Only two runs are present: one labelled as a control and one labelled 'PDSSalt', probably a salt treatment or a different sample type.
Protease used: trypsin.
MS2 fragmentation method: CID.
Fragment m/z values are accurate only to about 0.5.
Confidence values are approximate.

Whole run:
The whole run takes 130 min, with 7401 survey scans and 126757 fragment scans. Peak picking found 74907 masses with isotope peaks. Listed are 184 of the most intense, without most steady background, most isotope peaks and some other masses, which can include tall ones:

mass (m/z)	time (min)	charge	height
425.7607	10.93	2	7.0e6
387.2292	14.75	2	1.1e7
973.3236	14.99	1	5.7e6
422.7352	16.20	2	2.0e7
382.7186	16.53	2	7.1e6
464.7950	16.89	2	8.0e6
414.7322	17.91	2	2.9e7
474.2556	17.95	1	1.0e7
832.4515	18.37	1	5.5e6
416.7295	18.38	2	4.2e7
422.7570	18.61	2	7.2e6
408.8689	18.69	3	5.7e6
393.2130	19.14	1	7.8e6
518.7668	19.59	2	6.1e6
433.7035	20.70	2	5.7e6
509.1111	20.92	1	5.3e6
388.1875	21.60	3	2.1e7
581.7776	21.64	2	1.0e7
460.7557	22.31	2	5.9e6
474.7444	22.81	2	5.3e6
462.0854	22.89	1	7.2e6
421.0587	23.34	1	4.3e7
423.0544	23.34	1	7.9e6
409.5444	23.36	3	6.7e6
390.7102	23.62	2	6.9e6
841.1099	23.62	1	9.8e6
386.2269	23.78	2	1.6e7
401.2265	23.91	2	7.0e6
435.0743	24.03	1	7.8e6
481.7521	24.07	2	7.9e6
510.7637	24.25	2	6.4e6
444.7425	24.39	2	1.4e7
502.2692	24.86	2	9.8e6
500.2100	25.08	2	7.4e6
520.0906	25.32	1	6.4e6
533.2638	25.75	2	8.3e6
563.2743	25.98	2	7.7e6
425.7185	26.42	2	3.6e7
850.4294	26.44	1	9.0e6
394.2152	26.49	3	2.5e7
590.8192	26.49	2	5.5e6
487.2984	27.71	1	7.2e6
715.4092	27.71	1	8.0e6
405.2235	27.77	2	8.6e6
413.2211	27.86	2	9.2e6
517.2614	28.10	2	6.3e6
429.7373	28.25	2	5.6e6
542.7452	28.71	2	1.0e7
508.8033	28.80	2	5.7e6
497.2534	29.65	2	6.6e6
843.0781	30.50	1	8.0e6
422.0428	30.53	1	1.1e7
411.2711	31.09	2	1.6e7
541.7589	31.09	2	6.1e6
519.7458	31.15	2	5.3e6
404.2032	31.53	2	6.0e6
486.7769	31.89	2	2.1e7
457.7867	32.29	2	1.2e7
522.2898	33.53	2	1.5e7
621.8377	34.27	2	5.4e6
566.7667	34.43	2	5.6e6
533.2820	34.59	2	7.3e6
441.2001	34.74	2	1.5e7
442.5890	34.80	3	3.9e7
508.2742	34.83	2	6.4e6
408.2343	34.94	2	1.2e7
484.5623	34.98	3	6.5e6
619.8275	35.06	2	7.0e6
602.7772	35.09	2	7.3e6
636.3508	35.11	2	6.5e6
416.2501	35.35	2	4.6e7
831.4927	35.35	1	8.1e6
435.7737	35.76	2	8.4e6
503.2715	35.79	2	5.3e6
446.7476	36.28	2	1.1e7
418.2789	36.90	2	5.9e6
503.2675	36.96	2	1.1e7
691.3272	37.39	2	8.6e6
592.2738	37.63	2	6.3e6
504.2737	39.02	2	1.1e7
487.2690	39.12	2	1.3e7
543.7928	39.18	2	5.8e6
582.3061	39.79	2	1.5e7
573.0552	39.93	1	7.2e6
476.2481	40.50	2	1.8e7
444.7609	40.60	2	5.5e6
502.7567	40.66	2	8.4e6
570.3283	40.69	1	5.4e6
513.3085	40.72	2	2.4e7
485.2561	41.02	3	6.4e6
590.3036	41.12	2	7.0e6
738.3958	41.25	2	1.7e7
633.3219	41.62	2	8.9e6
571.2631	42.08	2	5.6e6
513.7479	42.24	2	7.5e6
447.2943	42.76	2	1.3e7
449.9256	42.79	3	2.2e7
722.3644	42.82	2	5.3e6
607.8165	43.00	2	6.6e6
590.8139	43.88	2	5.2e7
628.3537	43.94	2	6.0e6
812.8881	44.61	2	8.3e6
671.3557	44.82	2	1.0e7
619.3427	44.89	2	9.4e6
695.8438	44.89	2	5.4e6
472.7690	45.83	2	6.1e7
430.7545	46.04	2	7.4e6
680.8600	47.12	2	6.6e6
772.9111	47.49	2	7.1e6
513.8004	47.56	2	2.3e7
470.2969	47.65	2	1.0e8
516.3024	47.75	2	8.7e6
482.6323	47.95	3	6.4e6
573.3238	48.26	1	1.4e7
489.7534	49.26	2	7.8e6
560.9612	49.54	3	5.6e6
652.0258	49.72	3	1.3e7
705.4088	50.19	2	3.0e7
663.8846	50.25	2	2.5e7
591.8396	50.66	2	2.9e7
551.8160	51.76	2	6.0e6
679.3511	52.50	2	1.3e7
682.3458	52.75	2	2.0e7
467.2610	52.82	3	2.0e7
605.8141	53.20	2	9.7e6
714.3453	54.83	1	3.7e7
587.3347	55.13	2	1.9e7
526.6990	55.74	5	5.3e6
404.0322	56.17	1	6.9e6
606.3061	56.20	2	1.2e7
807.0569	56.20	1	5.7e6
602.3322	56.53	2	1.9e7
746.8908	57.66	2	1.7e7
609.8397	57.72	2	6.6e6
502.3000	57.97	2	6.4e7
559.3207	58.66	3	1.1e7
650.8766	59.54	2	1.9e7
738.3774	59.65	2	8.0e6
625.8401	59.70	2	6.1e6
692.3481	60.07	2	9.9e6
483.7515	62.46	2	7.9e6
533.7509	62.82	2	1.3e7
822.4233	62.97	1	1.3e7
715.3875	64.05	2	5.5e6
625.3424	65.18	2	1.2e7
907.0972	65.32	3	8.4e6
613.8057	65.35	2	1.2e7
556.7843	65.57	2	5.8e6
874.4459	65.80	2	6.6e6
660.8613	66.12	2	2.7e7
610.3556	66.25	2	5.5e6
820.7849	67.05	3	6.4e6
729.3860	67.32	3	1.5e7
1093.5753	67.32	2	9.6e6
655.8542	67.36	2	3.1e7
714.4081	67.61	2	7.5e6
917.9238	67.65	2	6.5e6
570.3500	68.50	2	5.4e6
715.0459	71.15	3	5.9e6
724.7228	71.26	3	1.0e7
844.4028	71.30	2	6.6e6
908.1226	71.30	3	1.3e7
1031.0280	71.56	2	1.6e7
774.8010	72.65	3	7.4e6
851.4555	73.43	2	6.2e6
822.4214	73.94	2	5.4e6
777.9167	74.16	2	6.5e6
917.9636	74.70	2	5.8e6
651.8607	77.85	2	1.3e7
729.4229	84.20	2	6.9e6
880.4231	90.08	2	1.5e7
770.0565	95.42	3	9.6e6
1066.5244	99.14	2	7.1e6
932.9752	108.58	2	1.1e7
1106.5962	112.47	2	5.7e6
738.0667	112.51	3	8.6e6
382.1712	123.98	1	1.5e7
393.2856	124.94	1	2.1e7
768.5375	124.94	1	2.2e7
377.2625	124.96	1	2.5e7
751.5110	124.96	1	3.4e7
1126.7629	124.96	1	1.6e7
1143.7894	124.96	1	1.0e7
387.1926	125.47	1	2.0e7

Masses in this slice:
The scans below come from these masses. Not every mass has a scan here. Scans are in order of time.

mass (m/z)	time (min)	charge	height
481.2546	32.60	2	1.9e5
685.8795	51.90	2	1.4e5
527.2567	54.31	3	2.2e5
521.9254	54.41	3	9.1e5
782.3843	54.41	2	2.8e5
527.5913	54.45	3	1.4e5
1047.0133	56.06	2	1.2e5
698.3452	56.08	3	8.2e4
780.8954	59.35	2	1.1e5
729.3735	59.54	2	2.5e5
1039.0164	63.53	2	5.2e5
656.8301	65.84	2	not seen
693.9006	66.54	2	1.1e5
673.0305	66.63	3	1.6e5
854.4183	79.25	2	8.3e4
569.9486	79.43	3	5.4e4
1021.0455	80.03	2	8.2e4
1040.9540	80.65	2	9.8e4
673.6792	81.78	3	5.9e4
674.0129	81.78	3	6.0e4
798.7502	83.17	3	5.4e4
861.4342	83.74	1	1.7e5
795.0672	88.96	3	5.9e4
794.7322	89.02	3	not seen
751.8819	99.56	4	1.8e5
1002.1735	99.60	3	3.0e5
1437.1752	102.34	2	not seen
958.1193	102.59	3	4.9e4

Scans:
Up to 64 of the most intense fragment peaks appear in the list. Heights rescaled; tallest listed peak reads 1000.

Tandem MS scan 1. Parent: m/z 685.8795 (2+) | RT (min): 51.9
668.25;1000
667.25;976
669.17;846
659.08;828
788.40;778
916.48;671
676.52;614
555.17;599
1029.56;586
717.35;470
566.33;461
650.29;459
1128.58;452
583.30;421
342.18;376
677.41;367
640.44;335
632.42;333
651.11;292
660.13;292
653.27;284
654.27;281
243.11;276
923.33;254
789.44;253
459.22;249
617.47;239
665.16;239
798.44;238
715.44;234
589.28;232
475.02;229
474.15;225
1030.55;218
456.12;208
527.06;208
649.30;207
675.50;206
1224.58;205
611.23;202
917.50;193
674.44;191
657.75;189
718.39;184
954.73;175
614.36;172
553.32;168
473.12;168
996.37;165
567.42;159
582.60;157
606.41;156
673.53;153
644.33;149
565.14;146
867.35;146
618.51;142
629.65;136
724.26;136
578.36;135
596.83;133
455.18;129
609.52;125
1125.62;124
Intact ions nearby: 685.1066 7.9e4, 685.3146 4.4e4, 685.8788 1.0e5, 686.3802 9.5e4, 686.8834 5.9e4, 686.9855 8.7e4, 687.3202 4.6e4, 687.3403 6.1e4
Annotated peaks: y4 (474.15); y5 +D (589.28); y6 +Q (717.35); y7 +A (788.40); y8 +Q (916.48); y9 +L (1029.56); y10 +V (1128.58); b2 +IE (243.11); b3 +V (342.18); b4 +L (455.18); b5 +Q (583.30); b10 (1125.62); b11 +V (1224.58); b5-NH3 (566.33); precursor-H2O++ (676.52); b5-NH3 isotope (567.42); y6 isotope (718.39); y7 isotope (789.44); y8 isotope (917.50); y9 isotope (1030.55)
Shortlist:
#1 IEVLQAQDDLVK, secure

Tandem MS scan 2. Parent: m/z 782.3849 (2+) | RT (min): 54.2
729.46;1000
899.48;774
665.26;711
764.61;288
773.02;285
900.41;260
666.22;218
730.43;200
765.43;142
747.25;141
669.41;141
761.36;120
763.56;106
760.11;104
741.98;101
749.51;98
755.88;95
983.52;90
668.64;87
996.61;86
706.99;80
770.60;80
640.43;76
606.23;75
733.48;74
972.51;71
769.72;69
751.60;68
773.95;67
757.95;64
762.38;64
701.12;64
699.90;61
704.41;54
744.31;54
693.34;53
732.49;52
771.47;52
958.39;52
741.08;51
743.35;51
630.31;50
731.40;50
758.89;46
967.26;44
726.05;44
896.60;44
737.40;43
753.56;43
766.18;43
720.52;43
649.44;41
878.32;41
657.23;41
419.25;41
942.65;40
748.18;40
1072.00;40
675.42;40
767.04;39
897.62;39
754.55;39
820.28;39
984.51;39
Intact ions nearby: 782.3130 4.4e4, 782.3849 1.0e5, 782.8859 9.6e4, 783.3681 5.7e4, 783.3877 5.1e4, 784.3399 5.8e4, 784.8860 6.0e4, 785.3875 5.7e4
Annotated peaks: y6 (606.23); y9 +PPV (899.48); b3 +RFD (419.25); b5 +MD (665.26); b8 +PPV (958.39); b6-H2O (744.31); b5 isotope (666.22); y9 isotope (900.41)
Shortlist:
#1 RFDMDPPVGPFGTK, probable

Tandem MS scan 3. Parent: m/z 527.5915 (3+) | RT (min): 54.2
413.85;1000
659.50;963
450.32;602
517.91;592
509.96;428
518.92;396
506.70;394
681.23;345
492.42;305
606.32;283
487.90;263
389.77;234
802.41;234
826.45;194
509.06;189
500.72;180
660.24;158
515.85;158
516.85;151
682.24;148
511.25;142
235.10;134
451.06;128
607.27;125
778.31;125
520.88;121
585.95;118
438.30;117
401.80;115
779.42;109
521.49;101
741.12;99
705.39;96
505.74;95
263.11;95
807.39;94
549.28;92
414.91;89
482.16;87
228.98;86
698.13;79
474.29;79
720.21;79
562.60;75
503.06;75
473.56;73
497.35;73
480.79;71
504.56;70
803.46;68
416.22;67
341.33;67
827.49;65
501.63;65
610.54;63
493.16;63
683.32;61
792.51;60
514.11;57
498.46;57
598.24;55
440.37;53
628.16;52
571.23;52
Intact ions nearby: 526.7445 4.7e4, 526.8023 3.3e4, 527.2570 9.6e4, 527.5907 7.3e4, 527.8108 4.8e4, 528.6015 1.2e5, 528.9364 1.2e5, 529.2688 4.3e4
Annotated peaks: y5 (549.28); y6 +G (606.32); y7 +V (705.39); y8 +P (802.41); y8++ (401.80); y9++ +P (450.32); b5 (681.23); b6 +P (778.31); b6++ (389.77); b7++ +P (438.30); b8++ +V (487.90); precursor-H2O+++ (521.49); y6 isotope (607.27); b5 isotope (682.24); y8 isotope (803.46)
Shortlist:
#1 RFDM(ox)DPPVGPFGTK selected as M+1, favoured

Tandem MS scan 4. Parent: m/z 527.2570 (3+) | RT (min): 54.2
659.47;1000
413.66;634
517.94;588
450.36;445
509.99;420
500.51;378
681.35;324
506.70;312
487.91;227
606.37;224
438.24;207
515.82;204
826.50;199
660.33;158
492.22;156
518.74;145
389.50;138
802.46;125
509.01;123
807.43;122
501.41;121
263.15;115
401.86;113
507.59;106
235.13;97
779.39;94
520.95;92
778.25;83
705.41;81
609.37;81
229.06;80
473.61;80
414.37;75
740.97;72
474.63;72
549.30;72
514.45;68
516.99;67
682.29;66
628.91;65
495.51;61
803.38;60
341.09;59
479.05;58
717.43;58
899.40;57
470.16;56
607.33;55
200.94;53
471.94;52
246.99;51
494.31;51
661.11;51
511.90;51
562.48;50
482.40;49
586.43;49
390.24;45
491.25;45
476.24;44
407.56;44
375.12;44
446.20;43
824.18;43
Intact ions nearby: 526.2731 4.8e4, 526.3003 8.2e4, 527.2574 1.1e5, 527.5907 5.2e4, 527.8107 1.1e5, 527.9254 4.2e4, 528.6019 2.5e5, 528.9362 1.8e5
Relative to scan 2, the neutral mass is about 15.99 Da heavier. The peaks in common include scan 2's y6 and y9. Moved by the same mass: scan 2's b5 to 681.35.
Annotated peaks: y6 (606.37); y7 +V (705.41); y8 +P (802.46); y8++ (401.86); y9 +P (899.40); y9++ (450.36); b5 (681.35); b6 +P (778.25); b7++ +P (438.24); b8++ +V (487.91); b13++ (717.43); y6 isotope (607.33); b5 isotope (682.29); y8 isotope (803.38)
Shortlist:
#1 RFDM(ox)DPPVGPFGTK, secure

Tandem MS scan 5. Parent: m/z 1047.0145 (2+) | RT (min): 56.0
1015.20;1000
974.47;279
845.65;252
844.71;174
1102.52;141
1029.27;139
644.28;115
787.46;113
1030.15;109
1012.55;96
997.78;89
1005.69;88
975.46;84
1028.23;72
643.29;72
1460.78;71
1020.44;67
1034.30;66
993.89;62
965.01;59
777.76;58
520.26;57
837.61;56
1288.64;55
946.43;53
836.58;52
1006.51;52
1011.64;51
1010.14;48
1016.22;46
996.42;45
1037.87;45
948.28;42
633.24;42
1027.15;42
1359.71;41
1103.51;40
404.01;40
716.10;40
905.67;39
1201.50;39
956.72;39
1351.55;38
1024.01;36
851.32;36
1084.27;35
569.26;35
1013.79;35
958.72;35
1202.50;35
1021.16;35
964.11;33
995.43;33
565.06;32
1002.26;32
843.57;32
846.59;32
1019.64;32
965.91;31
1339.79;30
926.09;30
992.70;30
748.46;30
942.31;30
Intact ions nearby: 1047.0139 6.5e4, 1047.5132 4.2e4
Annotated peaks: y6 (748.46); y8 +PE (974.47); y11 +SVK (1288.64); y12 +A (1359.71); y13 +T (1460.78); y14++ +I (787.46); b4 (520.26); b5 +I (633.24); y9 or b10-NH3 (1102.52); y8 isotope (975.46)
Shortlist:
#1 (ac)-M(ox)NTDITASVKPEYPVVDR, secure

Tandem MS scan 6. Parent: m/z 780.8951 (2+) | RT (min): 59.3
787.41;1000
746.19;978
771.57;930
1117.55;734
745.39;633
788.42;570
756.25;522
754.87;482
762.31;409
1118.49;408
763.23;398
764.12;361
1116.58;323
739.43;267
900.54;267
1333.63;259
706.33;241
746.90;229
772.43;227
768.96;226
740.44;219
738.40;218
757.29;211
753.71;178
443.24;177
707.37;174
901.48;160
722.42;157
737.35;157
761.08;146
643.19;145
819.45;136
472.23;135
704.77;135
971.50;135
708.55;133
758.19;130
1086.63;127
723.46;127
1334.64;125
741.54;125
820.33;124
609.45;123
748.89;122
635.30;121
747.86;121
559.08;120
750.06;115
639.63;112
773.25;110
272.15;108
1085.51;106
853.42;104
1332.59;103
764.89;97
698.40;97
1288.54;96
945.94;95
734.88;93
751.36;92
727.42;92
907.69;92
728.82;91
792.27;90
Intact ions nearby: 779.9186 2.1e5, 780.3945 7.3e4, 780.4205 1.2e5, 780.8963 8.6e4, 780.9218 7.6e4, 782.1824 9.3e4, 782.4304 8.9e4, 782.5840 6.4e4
Annotated peaks: y4 (472.23); y7 +PAF (787.41); y8 +L (900.54); y9 +A (971.50); y10 +N (1085.51); b13 (1288.54); b7-NH3 (643.19); b9-NH3 (853.42); y2 or b3-NH3 (272.15); precursor-H2O++ (771.57); y7 isotope (788.42); y8 isotope (901.48)
Shortlist:
#1 SSNDANALPAFSIPR selected as M+1, secure

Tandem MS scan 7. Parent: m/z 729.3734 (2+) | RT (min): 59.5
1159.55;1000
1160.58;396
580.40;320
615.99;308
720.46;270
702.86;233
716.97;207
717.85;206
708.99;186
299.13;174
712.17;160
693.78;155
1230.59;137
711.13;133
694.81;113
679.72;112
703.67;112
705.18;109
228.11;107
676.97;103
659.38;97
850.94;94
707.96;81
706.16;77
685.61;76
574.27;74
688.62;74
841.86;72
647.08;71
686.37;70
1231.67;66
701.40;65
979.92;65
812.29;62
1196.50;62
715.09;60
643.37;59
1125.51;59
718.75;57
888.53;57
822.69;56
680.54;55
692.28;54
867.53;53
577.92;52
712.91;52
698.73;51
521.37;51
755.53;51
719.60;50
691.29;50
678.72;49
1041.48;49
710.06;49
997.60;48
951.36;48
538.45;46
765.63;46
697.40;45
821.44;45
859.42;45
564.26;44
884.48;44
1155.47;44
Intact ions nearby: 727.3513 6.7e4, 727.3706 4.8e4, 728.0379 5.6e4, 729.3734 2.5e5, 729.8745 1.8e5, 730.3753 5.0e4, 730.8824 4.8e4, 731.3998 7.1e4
Annotated peaks: y5 (574.27); y6 +M (705.18); y10 (1159.55); y10++ (580.40); y11 +A (1230.59); y11++ (615.99); b2 +NL (228.11); b3 +A (299.13); b8 (884.48); b9 +L (997.60); b10 +Q (1125.51); b11 +A (1196.50); precursor-H2O++ (720.46); y10 isotope (1160.58); y11 isotope (1231.67)
Shortlist:
#1 NLAPEDIMLQASR, secure

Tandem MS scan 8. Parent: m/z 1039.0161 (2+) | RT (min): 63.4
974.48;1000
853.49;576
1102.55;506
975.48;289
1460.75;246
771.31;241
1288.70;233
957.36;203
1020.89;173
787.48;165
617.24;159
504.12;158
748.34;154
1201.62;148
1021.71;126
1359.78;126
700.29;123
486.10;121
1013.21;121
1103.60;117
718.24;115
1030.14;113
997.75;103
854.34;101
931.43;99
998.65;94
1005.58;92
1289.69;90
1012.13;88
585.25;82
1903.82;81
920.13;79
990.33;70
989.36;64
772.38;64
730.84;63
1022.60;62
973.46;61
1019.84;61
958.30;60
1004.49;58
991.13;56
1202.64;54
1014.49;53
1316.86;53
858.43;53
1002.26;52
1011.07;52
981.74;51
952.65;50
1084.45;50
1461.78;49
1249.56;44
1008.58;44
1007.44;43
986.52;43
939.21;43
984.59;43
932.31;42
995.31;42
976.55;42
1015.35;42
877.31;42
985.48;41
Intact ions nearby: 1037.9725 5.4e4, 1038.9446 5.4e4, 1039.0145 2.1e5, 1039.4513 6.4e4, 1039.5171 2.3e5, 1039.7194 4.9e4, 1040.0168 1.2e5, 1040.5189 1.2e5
Relative to scan 5, this peptide measures about 16.00 Da lighter. Recurring here: scan 5's y6, y8, y11, y12, y13 and y14++. Moved by the same mass: scan 5's b4 to 504.12, b5 to 617.24.
Annotated peaks: y5 (585.25); y6 +Y (748.34); y7 +E (877.31); y8 +P (974.48); y9 +K (1102.55); y10 +V (1201.62); y11 +S (1288.70); y12 +A (1359.78); y13 +T (1460.75); y13++ (730.84); y14++ +I (787.48); y17 +NTD (1903.82); y17++ (952.65); b4 (504.12); b5 +I (617.24); b6 +T (718.24); b4-H2O (486.10); b6-H2O (700.29); b7-H2O (771.31); b8-H2O (858.43); b9-H2O or y8-NH3 (957.36); precursor-H2O++ (1030.14); y10 isotope (1202.64); y11 isotope (1289.69); y13 isotope (1461.78)
Shortlist:
#1 (ac)-MNTDITASVKPEYPVVDR, secure

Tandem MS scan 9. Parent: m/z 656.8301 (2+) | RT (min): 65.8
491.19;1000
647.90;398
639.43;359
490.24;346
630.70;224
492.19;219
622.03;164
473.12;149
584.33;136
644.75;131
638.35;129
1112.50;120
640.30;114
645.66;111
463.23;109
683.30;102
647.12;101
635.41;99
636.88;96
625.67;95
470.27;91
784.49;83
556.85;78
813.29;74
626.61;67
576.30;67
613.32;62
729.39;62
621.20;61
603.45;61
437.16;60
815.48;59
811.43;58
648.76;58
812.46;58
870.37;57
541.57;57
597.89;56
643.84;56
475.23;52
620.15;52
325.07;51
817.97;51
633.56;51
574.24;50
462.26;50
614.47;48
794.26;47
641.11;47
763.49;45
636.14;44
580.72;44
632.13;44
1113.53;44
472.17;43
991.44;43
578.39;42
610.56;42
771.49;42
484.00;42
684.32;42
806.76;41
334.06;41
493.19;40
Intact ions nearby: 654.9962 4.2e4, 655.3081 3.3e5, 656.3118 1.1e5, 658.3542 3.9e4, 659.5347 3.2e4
Annotated peaks: y3 +DFR (437.16); y4 +F (584.33); y5 +V (683.30); y6 +Q (811.43); y9 +SDV (1112.50); b7 (729.39); b9 +FD (991.44); precursor-H2O++ (647.90); y5 isotope (684.32); y9 isotope (1113.53)
Shortlist:
#1 SLSDVQVFDFR, secure

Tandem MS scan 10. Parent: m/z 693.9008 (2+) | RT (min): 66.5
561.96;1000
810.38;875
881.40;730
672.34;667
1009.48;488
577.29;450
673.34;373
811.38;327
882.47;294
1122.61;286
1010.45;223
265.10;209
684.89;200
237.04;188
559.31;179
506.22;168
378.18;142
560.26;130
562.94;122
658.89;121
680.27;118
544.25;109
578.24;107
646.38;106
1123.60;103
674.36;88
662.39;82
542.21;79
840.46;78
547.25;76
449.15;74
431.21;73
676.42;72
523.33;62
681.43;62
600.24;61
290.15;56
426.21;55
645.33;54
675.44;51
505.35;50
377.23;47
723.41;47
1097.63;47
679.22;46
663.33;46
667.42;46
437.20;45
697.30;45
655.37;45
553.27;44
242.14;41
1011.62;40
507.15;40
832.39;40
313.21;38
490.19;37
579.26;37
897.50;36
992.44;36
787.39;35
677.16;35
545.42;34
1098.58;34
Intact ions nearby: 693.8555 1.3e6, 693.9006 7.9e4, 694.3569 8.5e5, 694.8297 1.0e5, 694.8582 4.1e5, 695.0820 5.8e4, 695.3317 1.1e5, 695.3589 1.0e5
Annotated peaks: y2 +DR (290.15); y3 +S (377.23); y4 +L (490.19); y5 +G (547.25); y6 +V (646.38); y8 +SV (832.39); b9 (840.46); b10 +G (897.50); b12 +LS (1097.63); b8-H2O (723.41); precursor-H2O++ (684.89); b12 isotope (1098.58)
Shortlist:
#1 AVISALSVVGLSDR, probable

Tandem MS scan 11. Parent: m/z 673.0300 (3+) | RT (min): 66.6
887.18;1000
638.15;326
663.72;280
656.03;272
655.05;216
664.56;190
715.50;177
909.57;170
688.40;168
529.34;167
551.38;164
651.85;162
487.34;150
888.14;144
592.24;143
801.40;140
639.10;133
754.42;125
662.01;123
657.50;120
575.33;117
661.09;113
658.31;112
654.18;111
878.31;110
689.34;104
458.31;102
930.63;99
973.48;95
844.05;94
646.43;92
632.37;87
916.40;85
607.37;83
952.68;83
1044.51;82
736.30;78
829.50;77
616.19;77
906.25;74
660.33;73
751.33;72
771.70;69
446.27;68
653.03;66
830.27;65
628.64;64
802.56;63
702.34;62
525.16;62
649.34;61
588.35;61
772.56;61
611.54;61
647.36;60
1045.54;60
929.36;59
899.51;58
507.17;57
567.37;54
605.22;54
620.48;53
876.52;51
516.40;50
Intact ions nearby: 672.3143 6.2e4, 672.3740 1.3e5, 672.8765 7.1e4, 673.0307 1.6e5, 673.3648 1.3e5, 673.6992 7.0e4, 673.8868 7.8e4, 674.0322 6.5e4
Annotated peaks: y4 (458.31); y5 +A (529.34); y8 +TVF (876.52); y9 +P (973.48); y9++ (487.34); y10++ +K (551.38); y13++ +NTL (715.50); y15++ +DL (829.50); y16++ +D (887.18); y17++ +M (952.68); b5 (588.35); b6 +N (702.34); b8 +TL (916.40); b9 +K (1044.51); b8-NH3 (899.51); b9 isotope (1045.54)
Shortlist:
#1 LMDDLNTLKPTVFASVPR, secure

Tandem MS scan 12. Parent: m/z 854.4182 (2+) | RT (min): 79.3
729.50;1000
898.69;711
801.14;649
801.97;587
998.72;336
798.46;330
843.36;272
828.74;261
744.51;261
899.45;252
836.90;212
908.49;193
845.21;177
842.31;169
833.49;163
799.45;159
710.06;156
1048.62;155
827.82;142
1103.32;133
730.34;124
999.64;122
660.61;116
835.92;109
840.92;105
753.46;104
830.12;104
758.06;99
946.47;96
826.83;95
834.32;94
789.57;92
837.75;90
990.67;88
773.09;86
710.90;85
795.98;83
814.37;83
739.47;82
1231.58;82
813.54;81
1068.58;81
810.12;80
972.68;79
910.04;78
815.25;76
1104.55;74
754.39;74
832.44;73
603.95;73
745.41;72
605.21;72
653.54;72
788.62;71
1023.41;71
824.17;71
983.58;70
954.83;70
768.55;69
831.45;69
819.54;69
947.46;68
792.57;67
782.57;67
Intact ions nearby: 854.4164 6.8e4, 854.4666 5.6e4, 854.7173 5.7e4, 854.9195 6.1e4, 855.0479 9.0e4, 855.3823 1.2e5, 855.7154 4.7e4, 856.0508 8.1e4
Annotated peaks: y5 (605.21); y7 +DI (833.49); y8 +L (946.47); y11 +GEV (1231.58); y13++ +PE (729.50); y14++ +S (773.09); y7 isotope (834.32); y8 isotope (947.46)
Shortlist:
#1 YSPEGEVLDILEDTK, secure

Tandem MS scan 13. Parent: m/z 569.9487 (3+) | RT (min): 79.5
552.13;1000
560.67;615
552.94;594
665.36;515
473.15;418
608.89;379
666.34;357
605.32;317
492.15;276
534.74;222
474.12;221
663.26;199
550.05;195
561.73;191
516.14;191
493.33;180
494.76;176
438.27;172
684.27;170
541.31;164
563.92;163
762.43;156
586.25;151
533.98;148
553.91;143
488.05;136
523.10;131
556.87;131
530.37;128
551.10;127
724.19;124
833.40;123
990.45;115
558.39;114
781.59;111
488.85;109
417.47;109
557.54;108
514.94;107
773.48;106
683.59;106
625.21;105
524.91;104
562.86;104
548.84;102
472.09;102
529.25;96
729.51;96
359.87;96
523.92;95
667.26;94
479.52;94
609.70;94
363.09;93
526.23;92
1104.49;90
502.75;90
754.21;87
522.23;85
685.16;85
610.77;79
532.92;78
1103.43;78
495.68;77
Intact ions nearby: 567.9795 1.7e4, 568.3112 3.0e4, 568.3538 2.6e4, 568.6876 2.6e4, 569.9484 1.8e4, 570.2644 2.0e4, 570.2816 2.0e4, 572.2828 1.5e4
Same neutral mass as scan 12, at another charge and at about the same time. The peaks in common include that scan's y5, y7 and y13++.
Annotated peaks: y3 +DTK (363.09); y4 +E (492.15); y5 +L (605.32); y6++ +I (359.87); y7 +D (833.40); y7++ (417.47); y13++ (729.51); b6 (663.26); b7 +V (762.43); b8++ +L (438.27); b9 +D (990.45); b10 +I (1103.43); b10++ (552.13); b11++ +L (608.89); b14++ +EDT (781.59); b5-H2O (516.14)
Shortlist:
#1 YSPEGEVLDILEDTK, secure

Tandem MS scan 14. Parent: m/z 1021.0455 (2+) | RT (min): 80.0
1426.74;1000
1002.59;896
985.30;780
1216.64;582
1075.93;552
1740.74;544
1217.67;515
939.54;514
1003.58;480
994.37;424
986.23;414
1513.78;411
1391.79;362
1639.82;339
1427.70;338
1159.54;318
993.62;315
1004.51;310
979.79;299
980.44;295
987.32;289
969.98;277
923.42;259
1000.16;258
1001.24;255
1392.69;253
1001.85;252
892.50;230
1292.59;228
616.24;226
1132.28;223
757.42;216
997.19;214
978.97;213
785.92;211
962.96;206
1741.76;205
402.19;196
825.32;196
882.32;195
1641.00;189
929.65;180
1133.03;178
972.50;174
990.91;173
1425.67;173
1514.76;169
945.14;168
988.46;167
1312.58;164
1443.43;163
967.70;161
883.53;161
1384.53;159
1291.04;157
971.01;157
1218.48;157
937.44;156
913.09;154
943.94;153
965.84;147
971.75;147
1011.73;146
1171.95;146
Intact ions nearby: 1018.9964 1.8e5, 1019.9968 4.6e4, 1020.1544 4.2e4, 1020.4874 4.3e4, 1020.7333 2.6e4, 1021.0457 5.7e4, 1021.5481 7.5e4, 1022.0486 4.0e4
Annotated peaks: y4 (402.19); y6 +DV (616.24); y11 (1159.54); y12 +G (1216.64); y14 +PL (1426.74); y15 +S (1513.78); y15++ (757.42); b8 (825.32); b9 +G (882.32); b13 (1312.58); b14 +L (1425.67); b16 +DV (1639.82); b17 +T (1740.74); y12 isotope (1217.67); y14 isotope (1427.70); y15 isotope (1514.76); b16 isotope (1641.00); b17 isotope (1741.76)
Shortlist:
#1 GLDEISPLGPGYILDVTPGK, probable

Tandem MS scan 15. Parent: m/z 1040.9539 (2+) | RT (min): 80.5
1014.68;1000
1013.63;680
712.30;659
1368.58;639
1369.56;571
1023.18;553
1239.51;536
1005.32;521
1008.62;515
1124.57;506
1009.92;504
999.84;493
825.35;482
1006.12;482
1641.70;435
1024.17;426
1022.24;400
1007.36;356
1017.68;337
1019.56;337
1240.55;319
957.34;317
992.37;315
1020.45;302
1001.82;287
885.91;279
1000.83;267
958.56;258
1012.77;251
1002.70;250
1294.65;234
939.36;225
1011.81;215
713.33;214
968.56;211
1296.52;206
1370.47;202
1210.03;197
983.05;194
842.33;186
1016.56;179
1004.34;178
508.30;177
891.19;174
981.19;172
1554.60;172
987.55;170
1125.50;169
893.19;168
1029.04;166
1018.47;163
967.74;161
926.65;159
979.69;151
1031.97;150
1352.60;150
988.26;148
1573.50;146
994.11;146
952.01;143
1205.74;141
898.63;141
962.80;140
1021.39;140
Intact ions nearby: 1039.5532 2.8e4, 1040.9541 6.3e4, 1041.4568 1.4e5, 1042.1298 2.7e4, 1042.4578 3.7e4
Annotated peaks: y4 (508.30); y6 +GF (712.30); y7 +I (825.35); y10 +SPD (1124.57); y11 +D (1239.51); y12 +E (1368.58); y13 +W (1554.60); y14 +S (1641.70); y15++ +E (885.91); b6 (842.33); b7 +D (957.34); b13 (1573.50); b7-H2O (939.36); precursor-H2O++ (1031.97); y10 isotope (1125.50); y11 isotope (1240.55)
Shortlist:
#1 FYESWEDSPDIGFVMMK, secure

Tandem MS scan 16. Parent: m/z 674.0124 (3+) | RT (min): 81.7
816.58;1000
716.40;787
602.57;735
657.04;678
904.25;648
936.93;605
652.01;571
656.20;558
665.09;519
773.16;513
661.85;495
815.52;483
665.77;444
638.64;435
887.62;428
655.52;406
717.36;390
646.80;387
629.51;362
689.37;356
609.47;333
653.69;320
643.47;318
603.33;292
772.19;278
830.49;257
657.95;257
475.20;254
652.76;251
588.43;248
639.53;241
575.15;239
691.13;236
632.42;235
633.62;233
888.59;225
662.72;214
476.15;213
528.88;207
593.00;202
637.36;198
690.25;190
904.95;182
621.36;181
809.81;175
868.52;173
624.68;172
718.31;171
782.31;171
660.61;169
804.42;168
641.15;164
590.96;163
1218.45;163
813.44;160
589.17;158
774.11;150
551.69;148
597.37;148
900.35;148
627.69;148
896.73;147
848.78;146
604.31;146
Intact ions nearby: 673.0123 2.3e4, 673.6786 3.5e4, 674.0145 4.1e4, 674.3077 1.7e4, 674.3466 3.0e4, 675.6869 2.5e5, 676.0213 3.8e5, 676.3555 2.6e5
Annotated peaks: y4 (475.20); y6 +DV (689.37); y15++ (904.25); b5 (588.43); b10++ (609.47); b11++ +L (665.77); b13++ +DV (773.16); b14++ +S (816.58); b11-H2O++ (657.04); b6 or y12++ (716.40); y6 isotope (690.25)
Shortlist:
#1 VLPYDQLMQELDVSNVR selected as M+1, uncertain

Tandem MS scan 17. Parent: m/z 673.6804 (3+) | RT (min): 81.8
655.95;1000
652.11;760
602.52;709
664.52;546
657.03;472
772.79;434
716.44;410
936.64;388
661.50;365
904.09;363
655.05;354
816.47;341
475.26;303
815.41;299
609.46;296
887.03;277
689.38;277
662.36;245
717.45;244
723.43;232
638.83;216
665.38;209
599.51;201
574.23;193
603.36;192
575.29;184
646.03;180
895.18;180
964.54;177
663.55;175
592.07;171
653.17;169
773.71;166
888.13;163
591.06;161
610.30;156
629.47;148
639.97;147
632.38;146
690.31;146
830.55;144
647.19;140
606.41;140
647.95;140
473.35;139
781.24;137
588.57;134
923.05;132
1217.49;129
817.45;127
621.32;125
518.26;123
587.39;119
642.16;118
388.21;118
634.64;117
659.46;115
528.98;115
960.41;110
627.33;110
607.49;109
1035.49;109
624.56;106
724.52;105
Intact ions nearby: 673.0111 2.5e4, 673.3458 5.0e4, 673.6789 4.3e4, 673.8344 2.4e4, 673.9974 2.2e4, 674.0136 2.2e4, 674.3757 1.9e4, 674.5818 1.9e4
Annotated peaks: y3 +NVR (388.21); y4 +S (475.26); y5 +V (574.23); y6 +D (689.38); y11++ (652.11); y15++ (904.09); b4 (473.35); b10 (1217.49); b10++ (609.46); b12++ +LD (723.43); b13++ +V (772.79); b14++ +S (816.47); b16++ +NV (923.05); b6 or y12++ (716.44); b8 or y16++ (960.41); y6 isotope (690.31)
Shortlist:
#1 VLPYDQLMQELDVSNVR, secure

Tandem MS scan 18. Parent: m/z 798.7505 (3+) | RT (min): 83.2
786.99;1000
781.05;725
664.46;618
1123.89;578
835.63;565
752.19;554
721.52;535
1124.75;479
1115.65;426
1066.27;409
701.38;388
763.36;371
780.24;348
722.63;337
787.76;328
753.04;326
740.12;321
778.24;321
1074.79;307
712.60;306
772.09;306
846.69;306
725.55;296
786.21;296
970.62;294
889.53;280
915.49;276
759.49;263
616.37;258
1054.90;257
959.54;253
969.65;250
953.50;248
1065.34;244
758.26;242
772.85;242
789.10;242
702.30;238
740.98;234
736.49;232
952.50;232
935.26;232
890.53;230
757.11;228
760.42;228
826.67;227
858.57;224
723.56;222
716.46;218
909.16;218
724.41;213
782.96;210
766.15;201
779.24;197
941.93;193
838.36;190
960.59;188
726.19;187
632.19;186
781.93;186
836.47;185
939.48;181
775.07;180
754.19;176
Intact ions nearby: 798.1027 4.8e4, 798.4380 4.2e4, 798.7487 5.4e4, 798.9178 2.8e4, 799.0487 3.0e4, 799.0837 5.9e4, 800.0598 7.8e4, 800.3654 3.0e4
Annotated peaks: y6 (701.38); y12++ (664.46); y13++ +N (721.52); y14++ +I (778.24); y15++ +D (835.63); y16++ +F (909.16); y17++ +T (959.54); b8 (952.50); b19++ (1074.79); b20++ +V (1123.89)
Shortlist:
#1 SLFQTFDINPTNTNVVENIVK selected as M+1, probable

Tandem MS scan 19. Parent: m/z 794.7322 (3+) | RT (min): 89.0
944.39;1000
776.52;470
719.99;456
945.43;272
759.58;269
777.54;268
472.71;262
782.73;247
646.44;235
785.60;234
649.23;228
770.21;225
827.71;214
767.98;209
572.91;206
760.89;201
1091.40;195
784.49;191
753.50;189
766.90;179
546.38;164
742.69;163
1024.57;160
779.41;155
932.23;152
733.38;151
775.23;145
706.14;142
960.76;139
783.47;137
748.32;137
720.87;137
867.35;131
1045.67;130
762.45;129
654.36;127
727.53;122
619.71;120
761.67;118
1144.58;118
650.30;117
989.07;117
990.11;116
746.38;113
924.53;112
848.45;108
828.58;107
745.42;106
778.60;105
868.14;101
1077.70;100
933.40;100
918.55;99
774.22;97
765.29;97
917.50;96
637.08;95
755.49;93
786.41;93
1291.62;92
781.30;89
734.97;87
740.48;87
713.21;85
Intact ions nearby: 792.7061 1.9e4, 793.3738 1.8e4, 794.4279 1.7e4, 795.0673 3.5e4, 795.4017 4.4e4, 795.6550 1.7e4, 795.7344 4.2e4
Annotated peaks: y5 (649.23); y6 +V (748.32); y8 +PV (944.39); y9 +F (1091.40); y9++ (546.38); y10++ +F (619.71); y12++ +MV (734.97); b10 (1144.58); b10++ (572.91); b11 +F (1291.62); b11++ (646.44); b12++ +F (719.99); b15++ +PVV (867.35); b16++ +N (924.53); b17++ +E (989.07); b18++ +A (1024.57); y5 isotope (650.30); y8 isotope (945.43)
Shortlist:
#1 LTDKDIVEMVFFPVVNEAC(cam)R, secure

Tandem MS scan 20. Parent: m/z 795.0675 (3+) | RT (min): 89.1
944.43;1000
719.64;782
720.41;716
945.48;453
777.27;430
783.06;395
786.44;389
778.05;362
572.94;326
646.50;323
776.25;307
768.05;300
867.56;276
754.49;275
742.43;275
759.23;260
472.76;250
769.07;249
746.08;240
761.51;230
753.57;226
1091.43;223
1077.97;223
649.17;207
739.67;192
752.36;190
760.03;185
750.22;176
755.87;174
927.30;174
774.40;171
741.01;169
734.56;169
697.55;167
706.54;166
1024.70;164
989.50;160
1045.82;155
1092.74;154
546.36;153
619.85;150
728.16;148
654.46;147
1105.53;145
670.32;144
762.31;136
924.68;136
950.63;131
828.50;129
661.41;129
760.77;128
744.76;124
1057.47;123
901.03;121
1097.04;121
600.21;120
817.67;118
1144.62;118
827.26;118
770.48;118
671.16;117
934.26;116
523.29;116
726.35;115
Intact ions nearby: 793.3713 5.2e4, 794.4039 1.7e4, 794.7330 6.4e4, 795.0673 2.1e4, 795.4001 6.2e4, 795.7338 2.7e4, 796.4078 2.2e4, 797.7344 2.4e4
Annotated peaks: y5 (649.17); y8 +PVV (944.43); y9 +F (1091.43); y10++ +F (619.85); b9++ (523.29); b10 +V (1144.62); b10++ (572.94); b11++ +F (646.50); b12++ +F (719.64); b15++ +PVV (867.56); b16++ +N (924.68); b18++ +EA (1024.70); y8 isotope (945.48)
Shortlist:
#1 LTDKDIVEMVFFPVVNEAC(cam)R selected as M+1, secure

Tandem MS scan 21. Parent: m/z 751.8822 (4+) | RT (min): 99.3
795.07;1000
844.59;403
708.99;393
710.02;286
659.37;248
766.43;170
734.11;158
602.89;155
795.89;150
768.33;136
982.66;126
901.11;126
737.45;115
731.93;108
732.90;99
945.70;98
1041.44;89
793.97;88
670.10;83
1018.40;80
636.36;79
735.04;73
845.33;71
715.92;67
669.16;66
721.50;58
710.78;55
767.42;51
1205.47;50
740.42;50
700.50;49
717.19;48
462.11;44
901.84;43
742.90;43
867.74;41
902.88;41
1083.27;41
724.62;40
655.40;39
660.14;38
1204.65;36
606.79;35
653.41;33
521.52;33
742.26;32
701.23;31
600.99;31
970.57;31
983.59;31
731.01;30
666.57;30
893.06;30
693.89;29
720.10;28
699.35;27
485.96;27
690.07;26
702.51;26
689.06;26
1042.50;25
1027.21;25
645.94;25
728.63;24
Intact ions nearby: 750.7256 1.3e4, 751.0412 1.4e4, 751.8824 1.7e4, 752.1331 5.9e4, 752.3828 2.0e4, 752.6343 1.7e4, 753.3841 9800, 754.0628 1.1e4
Annotated peaks: y13++ (766.43); y14++ +G (795.07); y15++ +V (844.59); y16++ +L (901.11); y17++ +Y (982.66); y18++ +A (1018.40); y26+++ (945.70); b10 (970.57); b11 +A (1041.44); b12 +Y (1204.65); b12++ (602.89); b13++ +L (659.37); b14++ +V (708.99); b15++ +G (737.45); b16++ +L (793.97); b11 isotope (1042.50)
Shortlist:
#1 AVSALQEAAEAYLVGLFEDTNLC(cam)AIHAK, probable

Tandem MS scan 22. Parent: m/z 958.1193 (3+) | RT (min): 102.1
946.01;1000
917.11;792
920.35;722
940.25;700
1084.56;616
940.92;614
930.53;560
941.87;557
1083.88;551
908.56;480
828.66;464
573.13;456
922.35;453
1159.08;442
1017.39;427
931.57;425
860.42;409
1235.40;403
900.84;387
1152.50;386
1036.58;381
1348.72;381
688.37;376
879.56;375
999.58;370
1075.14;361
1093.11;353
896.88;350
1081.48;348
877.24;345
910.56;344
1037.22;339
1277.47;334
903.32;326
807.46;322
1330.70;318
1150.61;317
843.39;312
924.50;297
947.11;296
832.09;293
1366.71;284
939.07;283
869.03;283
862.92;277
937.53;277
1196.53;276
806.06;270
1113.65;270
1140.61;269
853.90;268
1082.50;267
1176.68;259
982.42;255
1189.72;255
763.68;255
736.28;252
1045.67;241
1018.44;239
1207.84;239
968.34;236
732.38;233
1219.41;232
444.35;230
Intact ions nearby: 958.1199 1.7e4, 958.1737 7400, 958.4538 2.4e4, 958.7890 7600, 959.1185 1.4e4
Annotated peaks: y4 (444.35); y5 +E (573.13); y6 +D (688.37); y9 +DTL (1017.39); y16++ (896.88); b8 (968.34); b9 +I (1081.48); b10 +A (1152.50); b12 +TL (1366.71); b13++ +C(cam) (763.68); b14++ +E (828.66); b18++ (1036.58); b19++ +L (1093.11); b20++ +D (1150.61); b15-H2O++ (862.92); y9 isotope (1018.44); b9 isotope (1082.50)
Shortlist:
#1 YPNTYESIIATLC(cam)ESLDTLDEPEAK, probable

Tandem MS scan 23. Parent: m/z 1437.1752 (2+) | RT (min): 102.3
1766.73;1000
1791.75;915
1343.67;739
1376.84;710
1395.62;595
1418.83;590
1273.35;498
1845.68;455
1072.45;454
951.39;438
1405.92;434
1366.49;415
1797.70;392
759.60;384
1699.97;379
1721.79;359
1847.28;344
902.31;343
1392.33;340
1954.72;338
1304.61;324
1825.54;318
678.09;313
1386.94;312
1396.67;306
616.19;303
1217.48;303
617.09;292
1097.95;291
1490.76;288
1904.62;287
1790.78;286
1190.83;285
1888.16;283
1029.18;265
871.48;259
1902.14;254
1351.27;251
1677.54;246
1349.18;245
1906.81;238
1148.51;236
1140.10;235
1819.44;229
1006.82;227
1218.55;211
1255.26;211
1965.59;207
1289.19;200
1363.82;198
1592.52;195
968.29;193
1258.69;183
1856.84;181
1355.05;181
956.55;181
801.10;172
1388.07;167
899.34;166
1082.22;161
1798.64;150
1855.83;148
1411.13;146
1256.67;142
Annotated peaks: y7 (801.10); y8 +T (902.31); y11 +SLD (1217.48); y16 (1791.75); y17 +I (1904.62); y24++ (1355.05); b8 (968.29); b12 (1366.49); b16 (1855.83); b8-NH3 (951.39); y11 isotope (1218.55); b16 isotope (1856.84)
Shortlist:
#1 YPNTYESIIATLC(cam)ESLDTLDEPEAK selected as M+1, favoured

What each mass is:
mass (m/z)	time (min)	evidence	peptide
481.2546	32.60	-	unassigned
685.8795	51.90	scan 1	IEVLQAQDDLVK
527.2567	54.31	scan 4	RFDM(ox)DPPVGPFGTK
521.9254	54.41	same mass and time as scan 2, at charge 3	RFDMDPPVGPFGTK
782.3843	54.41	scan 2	RFDMDPPVGPFGTK
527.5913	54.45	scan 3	RFDM(ox)DPPVGPFGTK selected as M+1 (uncertain)
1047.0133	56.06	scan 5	(ac)-M(ox)NTDITASVKPEYPVVDR
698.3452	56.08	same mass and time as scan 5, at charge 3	(ac)-M(ox)NTDITASVKPEYPVVDR
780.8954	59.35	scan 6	SSNDANALPAFSIPR selected as M+1
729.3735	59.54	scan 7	NLAPEDIMLQASR
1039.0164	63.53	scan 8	(ac)-MNTDITASVKPEYPVVDR
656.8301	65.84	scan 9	SLSDVQVFDFR
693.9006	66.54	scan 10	AVISALSVVGLSDR
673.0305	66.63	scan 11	LMDDLNTLKPTVFASVPR
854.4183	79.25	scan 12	YSPEGEVLDILEDTK
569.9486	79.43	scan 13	YSPEGEVLDILEDTK
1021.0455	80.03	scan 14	GLDEISPLGPGYILDVTPGK
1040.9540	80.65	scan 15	FYESWEDSPDIGFVMMK
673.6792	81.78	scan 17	VLPYDQLMQELDVSNVR
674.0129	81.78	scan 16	VLPYDQLMQELDVSNVR selected as M+1 (uncertain)
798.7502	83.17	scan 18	SLFQTFDINPTNTNVVENIVK selected as M+1
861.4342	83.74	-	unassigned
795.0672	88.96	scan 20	LTDKDIVEMVFFPVVNEAC(cam)R selected as M+1
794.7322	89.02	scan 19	LTDKDIVEMVFFPVVNEAC(cam)R
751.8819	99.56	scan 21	AVSALQEAAEAYLVGLFEDTNLC(cam)AIHAK
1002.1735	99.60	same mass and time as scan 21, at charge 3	AVSALQEAAEAYLVGLFEDTNLC(cam)AIHAK
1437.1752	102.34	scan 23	YPNTYESIIATLC(cam)ESLDTLDEPEAK selected as M+1 (uncertain)
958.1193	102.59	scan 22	YPNTYESIIATLC(cam)ESLDTLDEPEAK